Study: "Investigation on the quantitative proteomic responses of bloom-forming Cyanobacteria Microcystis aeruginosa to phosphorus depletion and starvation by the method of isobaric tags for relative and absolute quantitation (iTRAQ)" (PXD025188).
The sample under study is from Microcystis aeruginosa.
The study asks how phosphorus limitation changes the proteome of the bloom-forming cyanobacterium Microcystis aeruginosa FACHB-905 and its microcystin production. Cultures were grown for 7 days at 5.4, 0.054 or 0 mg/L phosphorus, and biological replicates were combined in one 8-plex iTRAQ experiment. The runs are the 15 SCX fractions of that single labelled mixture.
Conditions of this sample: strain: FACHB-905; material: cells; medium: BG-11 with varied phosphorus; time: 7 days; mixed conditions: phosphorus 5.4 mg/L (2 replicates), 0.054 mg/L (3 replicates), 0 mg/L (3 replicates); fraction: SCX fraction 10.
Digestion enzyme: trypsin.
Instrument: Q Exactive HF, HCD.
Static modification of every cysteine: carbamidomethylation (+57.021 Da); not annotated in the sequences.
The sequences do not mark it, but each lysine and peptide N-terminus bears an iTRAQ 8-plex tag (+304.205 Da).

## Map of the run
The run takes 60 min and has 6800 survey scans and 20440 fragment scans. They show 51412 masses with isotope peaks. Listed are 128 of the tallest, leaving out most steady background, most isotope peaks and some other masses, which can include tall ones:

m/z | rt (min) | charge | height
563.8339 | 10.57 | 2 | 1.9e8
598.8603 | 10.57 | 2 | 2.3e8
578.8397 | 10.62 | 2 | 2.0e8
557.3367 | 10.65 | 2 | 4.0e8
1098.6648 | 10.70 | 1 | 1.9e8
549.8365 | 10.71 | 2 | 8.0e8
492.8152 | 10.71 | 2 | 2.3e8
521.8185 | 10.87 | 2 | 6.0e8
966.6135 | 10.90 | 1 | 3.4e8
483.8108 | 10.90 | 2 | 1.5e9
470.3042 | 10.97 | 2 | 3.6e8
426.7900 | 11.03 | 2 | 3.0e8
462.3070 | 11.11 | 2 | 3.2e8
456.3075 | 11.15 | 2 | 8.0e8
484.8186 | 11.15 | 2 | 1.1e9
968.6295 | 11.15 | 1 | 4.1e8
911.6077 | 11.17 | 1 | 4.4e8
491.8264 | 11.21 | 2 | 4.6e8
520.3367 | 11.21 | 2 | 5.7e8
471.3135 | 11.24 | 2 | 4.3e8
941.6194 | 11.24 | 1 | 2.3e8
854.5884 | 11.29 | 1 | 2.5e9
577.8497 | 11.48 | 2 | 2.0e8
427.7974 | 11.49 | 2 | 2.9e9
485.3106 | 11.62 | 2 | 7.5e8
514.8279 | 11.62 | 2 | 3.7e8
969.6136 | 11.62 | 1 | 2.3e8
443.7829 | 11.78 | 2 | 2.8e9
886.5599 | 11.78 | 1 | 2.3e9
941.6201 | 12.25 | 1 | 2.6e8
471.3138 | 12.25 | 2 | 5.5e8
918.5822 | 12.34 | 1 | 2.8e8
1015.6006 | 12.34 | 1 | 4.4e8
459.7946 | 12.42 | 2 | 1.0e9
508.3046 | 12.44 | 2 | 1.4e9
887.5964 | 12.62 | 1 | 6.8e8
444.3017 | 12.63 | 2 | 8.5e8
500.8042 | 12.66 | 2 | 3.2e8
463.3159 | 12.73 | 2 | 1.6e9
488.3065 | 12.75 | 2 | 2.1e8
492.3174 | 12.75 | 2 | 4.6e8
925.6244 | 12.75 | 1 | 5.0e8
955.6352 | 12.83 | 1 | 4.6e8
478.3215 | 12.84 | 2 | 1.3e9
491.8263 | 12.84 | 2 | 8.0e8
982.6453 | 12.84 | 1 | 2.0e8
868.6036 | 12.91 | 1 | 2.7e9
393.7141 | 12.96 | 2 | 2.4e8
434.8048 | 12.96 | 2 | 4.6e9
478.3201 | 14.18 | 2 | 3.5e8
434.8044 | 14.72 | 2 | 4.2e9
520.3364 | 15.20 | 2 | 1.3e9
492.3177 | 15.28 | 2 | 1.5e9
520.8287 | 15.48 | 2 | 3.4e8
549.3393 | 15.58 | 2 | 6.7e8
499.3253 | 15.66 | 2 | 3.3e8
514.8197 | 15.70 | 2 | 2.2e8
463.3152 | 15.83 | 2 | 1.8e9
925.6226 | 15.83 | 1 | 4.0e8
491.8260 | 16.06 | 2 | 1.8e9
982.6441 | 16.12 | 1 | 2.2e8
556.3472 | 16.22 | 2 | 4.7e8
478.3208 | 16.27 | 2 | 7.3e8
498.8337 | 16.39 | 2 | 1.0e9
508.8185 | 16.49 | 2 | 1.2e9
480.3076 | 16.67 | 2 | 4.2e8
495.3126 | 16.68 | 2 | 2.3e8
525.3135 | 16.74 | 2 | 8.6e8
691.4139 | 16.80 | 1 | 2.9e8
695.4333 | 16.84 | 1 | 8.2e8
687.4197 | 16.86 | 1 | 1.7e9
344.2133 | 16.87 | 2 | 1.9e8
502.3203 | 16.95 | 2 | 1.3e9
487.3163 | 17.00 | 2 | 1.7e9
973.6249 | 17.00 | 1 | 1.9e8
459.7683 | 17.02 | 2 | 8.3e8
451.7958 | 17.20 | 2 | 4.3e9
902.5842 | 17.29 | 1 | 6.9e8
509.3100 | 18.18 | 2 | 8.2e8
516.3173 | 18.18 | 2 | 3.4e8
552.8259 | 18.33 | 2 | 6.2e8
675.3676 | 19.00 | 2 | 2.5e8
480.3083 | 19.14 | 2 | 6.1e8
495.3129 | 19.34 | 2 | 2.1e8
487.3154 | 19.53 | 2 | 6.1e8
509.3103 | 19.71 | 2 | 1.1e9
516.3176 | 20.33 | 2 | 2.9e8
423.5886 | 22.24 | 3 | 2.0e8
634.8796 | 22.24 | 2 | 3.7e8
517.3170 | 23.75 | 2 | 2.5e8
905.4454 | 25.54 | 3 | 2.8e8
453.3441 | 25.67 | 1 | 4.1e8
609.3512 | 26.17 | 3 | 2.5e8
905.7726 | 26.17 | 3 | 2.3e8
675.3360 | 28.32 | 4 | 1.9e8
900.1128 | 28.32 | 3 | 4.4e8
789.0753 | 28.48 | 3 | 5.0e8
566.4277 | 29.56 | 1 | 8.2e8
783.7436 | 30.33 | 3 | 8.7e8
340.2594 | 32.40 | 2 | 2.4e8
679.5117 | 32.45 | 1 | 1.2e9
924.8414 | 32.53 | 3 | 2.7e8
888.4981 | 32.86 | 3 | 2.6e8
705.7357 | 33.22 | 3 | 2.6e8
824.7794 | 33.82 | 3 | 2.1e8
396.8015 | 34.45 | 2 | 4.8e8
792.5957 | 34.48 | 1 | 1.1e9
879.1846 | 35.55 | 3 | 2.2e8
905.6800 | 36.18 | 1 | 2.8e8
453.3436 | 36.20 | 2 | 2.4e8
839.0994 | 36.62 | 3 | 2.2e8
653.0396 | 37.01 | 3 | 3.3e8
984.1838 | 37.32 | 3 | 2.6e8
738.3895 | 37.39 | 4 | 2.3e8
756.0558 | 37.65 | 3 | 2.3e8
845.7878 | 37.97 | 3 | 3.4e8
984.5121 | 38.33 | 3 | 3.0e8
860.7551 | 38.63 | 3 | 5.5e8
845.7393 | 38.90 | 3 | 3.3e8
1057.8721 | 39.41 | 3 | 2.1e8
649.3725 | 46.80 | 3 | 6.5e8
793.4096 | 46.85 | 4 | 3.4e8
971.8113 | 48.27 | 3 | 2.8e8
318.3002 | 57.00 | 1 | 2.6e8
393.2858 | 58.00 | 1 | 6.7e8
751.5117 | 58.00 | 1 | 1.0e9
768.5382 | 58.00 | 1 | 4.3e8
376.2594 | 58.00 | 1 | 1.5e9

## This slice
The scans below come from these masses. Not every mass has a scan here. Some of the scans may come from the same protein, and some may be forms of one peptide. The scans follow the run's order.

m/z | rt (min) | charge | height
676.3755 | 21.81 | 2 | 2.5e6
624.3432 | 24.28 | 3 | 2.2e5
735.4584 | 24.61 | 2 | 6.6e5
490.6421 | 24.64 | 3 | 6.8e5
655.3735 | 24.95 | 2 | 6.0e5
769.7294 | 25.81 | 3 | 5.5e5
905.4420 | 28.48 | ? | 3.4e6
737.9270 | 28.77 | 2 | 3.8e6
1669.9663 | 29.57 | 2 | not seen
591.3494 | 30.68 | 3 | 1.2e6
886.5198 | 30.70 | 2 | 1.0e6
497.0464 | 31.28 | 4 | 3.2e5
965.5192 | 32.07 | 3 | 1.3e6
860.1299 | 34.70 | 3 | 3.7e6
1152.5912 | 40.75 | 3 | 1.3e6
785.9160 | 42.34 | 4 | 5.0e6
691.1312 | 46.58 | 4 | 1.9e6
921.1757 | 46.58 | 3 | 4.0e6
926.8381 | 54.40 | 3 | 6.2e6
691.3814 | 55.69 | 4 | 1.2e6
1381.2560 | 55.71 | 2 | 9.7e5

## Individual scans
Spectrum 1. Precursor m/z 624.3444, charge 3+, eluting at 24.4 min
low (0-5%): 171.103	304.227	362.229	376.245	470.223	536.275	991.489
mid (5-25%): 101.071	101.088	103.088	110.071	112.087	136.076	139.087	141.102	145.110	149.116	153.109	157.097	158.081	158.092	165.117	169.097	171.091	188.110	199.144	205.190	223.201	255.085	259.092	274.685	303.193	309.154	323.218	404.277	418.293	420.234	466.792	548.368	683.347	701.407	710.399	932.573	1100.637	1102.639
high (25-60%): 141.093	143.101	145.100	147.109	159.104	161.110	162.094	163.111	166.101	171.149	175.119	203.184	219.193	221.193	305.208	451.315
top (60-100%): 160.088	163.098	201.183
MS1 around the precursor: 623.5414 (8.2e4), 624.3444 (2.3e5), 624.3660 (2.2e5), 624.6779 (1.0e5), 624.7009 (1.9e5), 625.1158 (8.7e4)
Sequences that fit:
* ACFPAGTVSGAPK (prob. 90%)
Identified fragments:
  451.315 y1
  548.368 y2
  274.685 y2^2
  376.245 b1
  536.275 b2
  683.347 b3
  991.489 b7-18
  305.208 intact tag

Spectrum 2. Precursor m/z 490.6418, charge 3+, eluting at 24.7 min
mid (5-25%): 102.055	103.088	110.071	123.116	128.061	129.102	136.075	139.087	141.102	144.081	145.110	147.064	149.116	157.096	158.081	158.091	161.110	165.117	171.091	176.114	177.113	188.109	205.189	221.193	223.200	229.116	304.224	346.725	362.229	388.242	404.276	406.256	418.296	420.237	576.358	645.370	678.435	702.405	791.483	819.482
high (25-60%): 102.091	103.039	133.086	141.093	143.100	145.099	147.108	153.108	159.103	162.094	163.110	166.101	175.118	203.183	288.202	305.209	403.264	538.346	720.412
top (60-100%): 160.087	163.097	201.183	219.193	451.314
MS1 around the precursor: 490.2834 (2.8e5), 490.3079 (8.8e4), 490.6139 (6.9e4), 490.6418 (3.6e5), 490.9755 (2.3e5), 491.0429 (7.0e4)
Sequences that fit:
* TIGSGVISK (prob. 90%)
Identified fragments:
  451.314 y1
  538.346 y2
  406.256 b1
  576.358 b3
  720.412 b5
  819.482 b6
  702.405 b5-18
  791.483 a6
  305.209 intact tag

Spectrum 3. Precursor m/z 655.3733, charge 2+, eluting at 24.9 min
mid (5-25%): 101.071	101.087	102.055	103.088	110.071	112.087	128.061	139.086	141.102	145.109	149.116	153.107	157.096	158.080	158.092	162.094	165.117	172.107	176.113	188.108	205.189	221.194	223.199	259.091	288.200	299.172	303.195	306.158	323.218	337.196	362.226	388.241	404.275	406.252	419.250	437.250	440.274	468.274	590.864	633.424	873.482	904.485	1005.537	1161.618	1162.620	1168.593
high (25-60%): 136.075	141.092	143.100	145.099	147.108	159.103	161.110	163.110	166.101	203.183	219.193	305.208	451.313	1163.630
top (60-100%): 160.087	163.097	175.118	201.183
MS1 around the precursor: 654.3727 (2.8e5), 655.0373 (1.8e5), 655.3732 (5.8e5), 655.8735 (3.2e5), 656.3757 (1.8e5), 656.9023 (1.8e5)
Sequences that fit:
* TPAGLEYVR (prob. 90%)
Identified fragments:
  175.118 y1
  437.250 y3
  904.485 y8
  406.252 b1
  873.482 b6
  158.092 y1-17
  102.055 Imm-E
  112.087 Imm-R-17
  136.075 Imm-Y

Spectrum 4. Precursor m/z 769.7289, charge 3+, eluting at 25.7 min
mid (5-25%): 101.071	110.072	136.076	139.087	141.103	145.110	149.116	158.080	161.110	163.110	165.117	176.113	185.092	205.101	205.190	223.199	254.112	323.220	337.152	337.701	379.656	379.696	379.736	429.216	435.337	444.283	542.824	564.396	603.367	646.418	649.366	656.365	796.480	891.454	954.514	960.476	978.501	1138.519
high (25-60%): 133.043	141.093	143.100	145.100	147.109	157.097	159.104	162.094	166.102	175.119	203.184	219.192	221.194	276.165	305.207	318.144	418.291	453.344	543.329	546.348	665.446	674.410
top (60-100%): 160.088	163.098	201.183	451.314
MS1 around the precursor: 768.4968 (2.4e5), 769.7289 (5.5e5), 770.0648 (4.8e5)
Sequences that fit:
* LQGACGSCPSSTMTLK selected as M+1 (prob. 99%)
Identified fragments:
  451.314 y1
  564.396 y2
  665.446 y3
  796.480 y4
  418.291 b1
  546.348 b2
  603.367 b3
  674.410 b4
  891.454 b6
  978.501 b7
  1138.519 b8
  960.476 b7-18
  101.071 Imm-Q
  133.043 Imm-C(cam)
  305.207 intact tag

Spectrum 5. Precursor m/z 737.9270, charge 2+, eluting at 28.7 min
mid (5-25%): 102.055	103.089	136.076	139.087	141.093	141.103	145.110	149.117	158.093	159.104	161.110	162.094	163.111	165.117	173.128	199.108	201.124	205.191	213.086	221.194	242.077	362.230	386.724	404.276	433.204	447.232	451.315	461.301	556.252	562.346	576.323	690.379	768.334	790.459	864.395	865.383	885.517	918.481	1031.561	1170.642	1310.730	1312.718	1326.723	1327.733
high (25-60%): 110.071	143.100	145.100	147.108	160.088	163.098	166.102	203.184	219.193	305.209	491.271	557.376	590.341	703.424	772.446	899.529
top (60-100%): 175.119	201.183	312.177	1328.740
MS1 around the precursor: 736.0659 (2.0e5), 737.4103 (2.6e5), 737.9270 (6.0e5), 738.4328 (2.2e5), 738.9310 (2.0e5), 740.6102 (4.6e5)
Sequences that fit:
* VGDNVELVGIR (prob. 99%)
Identified fragments:
  175.119 y1
  557.376 y5
  899.529 y8
  404.276 b1
  461.301 b2
  576.323 b3
  690.379 b4
  918.481 b6
  1031.561 b7
  158.093 y1-17
  1170.642 b9-17
  102.055 Imm-E

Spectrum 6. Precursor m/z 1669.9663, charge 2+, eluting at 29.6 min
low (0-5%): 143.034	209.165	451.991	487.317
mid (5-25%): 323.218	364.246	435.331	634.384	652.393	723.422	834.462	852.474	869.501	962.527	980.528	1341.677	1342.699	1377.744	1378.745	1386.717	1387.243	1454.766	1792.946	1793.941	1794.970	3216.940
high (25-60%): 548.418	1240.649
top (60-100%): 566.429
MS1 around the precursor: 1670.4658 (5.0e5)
Sequences that fit: none found

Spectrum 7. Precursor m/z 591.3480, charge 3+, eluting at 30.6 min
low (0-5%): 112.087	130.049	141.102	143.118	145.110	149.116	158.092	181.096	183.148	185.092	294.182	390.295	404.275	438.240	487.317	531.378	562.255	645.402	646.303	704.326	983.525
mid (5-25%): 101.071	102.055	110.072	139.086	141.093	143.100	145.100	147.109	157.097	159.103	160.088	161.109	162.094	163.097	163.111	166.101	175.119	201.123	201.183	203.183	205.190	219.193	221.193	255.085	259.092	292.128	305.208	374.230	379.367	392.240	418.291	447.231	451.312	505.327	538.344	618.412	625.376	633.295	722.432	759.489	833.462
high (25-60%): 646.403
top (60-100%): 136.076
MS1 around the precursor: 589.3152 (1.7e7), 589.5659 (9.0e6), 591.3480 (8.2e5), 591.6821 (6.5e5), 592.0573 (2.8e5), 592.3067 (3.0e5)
Sequences that fit:
* IIDIYQPSSK (prob. 99%)
Identified fragments:
  451.312 y1
  538.344 y2
  625.376 y3
  722.432 y4
  418.291 b1
  531.378 b2
  646.403 b3
  759.489 b4
  833.462 y5-17
  390.295 a1
  618.412 a3
  157.097 internal PS-28
  185.092 internal PS
  292.128 internal YQ
  101.071 Imm-Q
  136.076 Imm-Y
  305.208 intact tag

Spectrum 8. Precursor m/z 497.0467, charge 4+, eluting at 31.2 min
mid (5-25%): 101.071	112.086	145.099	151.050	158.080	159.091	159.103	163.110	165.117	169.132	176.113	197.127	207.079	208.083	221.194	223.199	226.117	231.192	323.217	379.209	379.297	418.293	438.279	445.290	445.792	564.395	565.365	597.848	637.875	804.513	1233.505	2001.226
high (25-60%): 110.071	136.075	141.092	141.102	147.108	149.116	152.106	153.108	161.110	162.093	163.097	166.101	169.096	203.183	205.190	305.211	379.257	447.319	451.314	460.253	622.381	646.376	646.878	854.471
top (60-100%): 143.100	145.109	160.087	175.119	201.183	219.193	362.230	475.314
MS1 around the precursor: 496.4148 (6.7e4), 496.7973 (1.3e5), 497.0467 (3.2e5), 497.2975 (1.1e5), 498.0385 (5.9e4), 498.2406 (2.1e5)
Sequences that fit:
* GIFAPAIRPPTVPTSR selected as M+1 (prob. 99%)
Identified fragments:
  175.119 y1
  460.253 y4
  379.209 y7^2
  854.471 y8
  597.848 y11^2
  646.376 y12^2
  362.230 b1
  475.314 b2
  622.381 b3
  447.319 a2
  438.279 internal PAIR
  112.086 Imm-R-17
  305.211 intact tag
  646.878 y12^2 iso1

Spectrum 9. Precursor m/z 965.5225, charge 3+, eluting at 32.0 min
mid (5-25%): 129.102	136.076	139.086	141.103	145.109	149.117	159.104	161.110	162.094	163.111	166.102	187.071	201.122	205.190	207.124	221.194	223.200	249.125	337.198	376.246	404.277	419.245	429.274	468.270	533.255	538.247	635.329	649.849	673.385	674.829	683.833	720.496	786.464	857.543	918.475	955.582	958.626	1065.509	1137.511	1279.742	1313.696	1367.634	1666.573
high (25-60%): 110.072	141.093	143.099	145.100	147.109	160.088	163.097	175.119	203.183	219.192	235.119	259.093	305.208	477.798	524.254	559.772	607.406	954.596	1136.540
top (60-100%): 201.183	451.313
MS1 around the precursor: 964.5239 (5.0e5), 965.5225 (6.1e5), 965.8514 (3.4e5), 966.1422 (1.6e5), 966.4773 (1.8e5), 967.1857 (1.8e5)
Sequences that fit:
* NTDSNQTAFTVSIDAAPHLGVK (prob. 90%)
Identified fragments:
  451.313 y1
  607.406 y3
  720.496 y4
  857.543 y5
  429.274 y5^2
  954.596 y6
  477.798 y6^2
  419.245 b1
  635.329 b3
  1065.509 b7
  1136.540 b8
  1367.634 b10-17
  110.072 Imm-H
  305.208 intact tag

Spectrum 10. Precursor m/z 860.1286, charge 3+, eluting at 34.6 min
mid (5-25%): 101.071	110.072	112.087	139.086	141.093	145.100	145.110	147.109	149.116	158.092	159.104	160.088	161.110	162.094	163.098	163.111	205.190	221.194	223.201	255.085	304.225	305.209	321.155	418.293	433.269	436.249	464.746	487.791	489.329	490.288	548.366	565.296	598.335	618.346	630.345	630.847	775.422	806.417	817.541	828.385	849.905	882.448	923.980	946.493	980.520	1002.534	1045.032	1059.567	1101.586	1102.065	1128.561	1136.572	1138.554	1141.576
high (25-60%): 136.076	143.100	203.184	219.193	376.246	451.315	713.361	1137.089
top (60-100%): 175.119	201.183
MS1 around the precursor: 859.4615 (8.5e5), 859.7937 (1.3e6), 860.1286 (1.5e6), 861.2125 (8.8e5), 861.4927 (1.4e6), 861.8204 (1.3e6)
Sequences that fit:
* ANQLSLQEETRPVANALFDR selected as M+2 (prob. 75%)
* ANQLSLQ[+0.9840]EETRPVANALFDR selected as M+1 (prob. 5%)
The 1 Da shift has two readings: isotope or deamidation.
Identified fragments, taking the likeliest candidate:
  175.119 y1
  806.417 y7
  1002.534 y9
  630.345 y11^2
  376.246 b1
  490.288 b2
  618.346 b3
  158.092 y1-17
  101.071 Imm-Q
  112.087 Imm-R-17
  305.209 intact tag
  630.847 y11^2 iso1

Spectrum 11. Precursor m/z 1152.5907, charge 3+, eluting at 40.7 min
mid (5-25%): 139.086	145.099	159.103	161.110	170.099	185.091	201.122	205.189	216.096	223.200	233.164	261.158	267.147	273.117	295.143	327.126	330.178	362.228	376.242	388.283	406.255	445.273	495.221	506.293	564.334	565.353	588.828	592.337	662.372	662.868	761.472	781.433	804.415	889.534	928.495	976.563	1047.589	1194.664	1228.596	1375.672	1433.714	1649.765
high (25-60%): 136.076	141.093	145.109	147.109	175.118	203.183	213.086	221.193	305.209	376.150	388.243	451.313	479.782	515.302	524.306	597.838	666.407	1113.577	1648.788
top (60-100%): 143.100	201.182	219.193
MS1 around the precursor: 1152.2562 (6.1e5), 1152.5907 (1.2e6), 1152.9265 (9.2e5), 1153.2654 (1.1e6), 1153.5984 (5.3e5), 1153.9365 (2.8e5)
Sequences that fit:
* TWPDGCLGLAKPGEFCTQALVQGWR (prob. 60%)
* GGKEEGEEAEGPEASVETPEKVER (prob. 10%)
Another sequence also explains some of the peaks.
Identified fragments, taking the likeliest candidate:
  175.118 y1
  1648.788 y14
  406.255 b1
  592.337 b2
  804.415 b4
  1375.672 b10
  564.334 a2
  305.209 intact tag

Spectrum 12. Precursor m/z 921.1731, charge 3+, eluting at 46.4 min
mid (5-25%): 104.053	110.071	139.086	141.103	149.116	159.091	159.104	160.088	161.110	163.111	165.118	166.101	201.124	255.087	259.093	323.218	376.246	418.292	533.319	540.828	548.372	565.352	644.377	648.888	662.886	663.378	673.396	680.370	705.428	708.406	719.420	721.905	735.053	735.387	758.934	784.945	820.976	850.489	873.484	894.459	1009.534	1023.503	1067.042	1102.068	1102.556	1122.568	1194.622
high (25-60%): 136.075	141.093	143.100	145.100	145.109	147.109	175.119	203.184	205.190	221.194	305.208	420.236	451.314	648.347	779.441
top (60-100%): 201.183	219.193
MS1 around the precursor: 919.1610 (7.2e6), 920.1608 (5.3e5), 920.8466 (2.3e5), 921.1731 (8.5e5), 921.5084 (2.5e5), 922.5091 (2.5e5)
Sequences that fit:
* DIDKPFLMAVEDVFSITGR (prob. 99%)
Identified fragments:
  175.119 y1
  680.370 y6
  779.441 y7
  894.459 y8
  1023.503 y9
  1122.568 y10
  420.236 b1
  533.319 b2
  648.347 b3
  540.828 b4^2
  662.886 b6^2
  719.420 b7^2
  784.945 b8^2
  104.053 Imm-M
  305.208 intact tag

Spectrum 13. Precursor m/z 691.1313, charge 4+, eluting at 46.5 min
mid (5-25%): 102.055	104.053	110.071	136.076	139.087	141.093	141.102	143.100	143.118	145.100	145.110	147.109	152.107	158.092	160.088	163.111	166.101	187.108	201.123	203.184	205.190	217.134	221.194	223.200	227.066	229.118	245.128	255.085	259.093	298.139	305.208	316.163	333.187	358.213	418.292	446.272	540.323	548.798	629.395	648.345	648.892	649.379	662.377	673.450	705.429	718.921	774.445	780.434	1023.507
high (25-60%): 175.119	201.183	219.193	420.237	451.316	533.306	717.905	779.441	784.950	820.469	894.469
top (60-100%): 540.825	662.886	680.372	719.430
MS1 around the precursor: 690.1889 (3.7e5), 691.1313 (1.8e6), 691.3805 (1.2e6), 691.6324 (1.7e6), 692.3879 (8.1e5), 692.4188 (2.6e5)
The same neutral mass as scan 12, at another charge and at about the same time. The peaks in common include scan 12's b6^2, b7^2, b8^2, y1, y6, y7, y8 and y9.
Sequences that fit:
* DIDKPFLMAVEDVFSITGR (prob. 99%)
Identified fragments:
  175.119 y1
  333.187 y3
  446.272 y4
  533.306 y5
  680.372 y6
  779.441 y7
  894.469 y8
  1023.507 y9
  420.237 b1
  648.345 b3
  540.825 b4^2
  662.886 b6^2
  719.430 b7^2
  784.950 b8^2
  820.469 b9^2
  158.092 y1-17
  316.163 y3-17
  201.123 internal SI
  217.134 internal PF-28
  229.118 internal ID
  245.128 internal PF
  358.213 internal PFL
  102.055 Imm-E
  104.053 Imm-M

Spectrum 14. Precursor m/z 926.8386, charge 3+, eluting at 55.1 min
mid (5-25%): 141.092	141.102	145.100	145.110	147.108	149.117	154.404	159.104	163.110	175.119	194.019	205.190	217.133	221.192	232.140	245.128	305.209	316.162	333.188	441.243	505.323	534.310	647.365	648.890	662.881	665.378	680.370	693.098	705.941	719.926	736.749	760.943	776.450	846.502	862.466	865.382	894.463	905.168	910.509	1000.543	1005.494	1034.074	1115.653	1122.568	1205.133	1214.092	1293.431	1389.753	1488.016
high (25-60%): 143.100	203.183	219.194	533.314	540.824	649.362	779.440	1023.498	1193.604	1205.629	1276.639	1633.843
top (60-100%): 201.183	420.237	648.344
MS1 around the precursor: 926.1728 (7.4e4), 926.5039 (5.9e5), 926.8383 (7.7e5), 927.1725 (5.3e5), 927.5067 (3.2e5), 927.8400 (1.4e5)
Sequences that fit:
* DIDKPFLM[+15.9949]AVEDVFSITGR selected as M+1 (prob. 99%)
Identified fragments:
  175.119 y1
  232.140 y2
  333.188 y3
  680.370 y6
  779.440 y7
  894.463 y8
  1023.498 y9
  1122.568 y10
  1193.604 y11
  420.237 b1
  533.314 b2
  648.344 b3
  540.824 b4^2
  662.881 b6^2
  316.162 y3-17
  1005.494 y9-18
  1276.639 y12-64
  1633.843 y15-64
  505.323 a2
  905.168 precursor-64^3
  217.133 internal PF-28
  245.128 internal PF
  305.209 intact tag

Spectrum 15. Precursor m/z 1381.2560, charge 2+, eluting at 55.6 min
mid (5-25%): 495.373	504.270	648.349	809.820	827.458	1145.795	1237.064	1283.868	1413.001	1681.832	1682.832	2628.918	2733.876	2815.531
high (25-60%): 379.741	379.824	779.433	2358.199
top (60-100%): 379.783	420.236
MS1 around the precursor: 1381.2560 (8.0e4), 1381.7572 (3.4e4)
Same neutral mass as scan 12, in a different charge state, but 9 min later. The peaks in common include scan 12's b1, b3 and y7.
Sequences that fit:
* DIDKPFLMAVEDVFSITGR (prob. 60%)
Identified fragments:
  779.433 y7
  1681.832 y15
  420.236 b1
  648.349 b3
  1682.832 y15 iso1

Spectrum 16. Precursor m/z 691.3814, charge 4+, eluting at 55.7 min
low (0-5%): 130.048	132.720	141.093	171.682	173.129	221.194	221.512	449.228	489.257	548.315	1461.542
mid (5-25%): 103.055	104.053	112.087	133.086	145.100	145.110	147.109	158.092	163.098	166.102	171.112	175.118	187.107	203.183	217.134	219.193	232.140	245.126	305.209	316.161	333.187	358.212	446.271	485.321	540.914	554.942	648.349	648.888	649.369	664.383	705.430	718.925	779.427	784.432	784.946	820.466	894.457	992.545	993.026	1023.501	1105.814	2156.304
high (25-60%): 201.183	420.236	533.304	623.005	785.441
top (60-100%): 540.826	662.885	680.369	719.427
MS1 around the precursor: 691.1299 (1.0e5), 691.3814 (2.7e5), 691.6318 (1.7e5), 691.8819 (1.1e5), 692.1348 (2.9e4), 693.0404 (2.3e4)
Sequences that fit:
* DIDKPFLMAVEDVFSITGR selected as M+1 (prob. 99%)
Identified fragments:
  175.118 y1
  232.140 y2
  333.187 y3
  446.271 y4
  533.304 y5
  680.369 y6
  779.427 y7
  894.457 y8
  1023.501 y9
  420.236 b1
  648.349 b3
  540.826 b4^2
  662.885 b6^2
  719.427 b7^2
  784.946 b8^2
  820.466 b9^2
  158.092 y1-17
  316.161 y3-17
  171.112 internal AV
  217.134 internal PF-28
  245.126 internal PF
  358.212 internal PFL
  104.053 Imm-M
  112.087 Imm-R-17
  305.209 intact tag
  785.441 b8^2 iso1

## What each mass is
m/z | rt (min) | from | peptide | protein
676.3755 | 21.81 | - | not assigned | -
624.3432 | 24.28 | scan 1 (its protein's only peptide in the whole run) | ACFPAGTVSGAPK | trpE (rests on one peptide)
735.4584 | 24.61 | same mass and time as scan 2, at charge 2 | TIGSGVISK | tuf
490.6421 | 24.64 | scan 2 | TIGSGVISK | tuf
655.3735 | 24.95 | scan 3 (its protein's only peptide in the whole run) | TPAGLEYVR | thiE (rests on one peptide)
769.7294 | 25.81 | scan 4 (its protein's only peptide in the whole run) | LQGACGSCPSSTMTLK selected as M+1 | NifU-like protein (B0JV44) (rests on one peptide)
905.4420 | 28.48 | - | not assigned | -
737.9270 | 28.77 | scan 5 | VGDNVELVGIR | tuf
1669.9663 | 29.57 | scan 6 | not assigned | -
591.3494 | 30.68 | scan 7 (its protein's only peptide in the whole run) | IIDIYQPSSK | rpsJ (rests on one peptide)
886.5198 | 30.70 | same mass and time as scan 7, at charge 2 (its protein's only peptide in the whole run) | IIDIYQPSSK | rpsJ (rests on one peptide)
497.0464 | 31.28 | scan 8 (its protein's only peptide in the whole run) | GIFAPAIRPPTVPTSR selected as M+1 | bioF (rests on one peptide)
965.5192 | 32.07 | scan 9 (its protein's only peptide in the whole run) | NTDSNQTAFTVSIDAAPHLGVK | ribBA (rests on one peptide)
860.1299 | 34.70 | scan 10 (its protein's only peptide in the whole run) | ANQLSLQEETRPVANALFDR selected as M+2 (uncertain) | ribBA, if the peptide is right (rests on one peptide)
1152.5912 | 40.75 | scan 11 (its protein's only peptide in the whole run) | TWPDGCLGLAKPGEFCTQALVQGWR (uncertain) | Uncharacterized protein (B0JXY9), if the peptide is right (rests on one peptide)
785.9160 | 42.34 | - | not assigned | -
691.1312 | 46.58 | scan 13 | DIDKPFLMAVEDVFSITGR | tuf
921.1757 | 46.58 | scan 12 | DIDKPFLMAVEDVFSITGR | tuf
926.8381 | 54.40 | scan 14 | DIDKPFLM[+15.9949]AVEDVFSITGR selected as M+1 | tuf
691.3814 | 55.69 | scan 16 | DIDKPFLMAVEDVFSITGR selected as M+1 | tuf
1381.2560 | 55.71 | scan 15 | DIDKPFLMAVEDVFSITGR (uncertain) | tuf, if the peptide is right

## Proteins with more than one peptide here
- Scans 2, 5, 12, 13, 14 and 16: 3 peptides of Elongation factor Tu (tuf, B0JSE0). These scans cover residues 216-234, 249-259 and 398-406 of its 409 residues. Scan 15 may belong here too.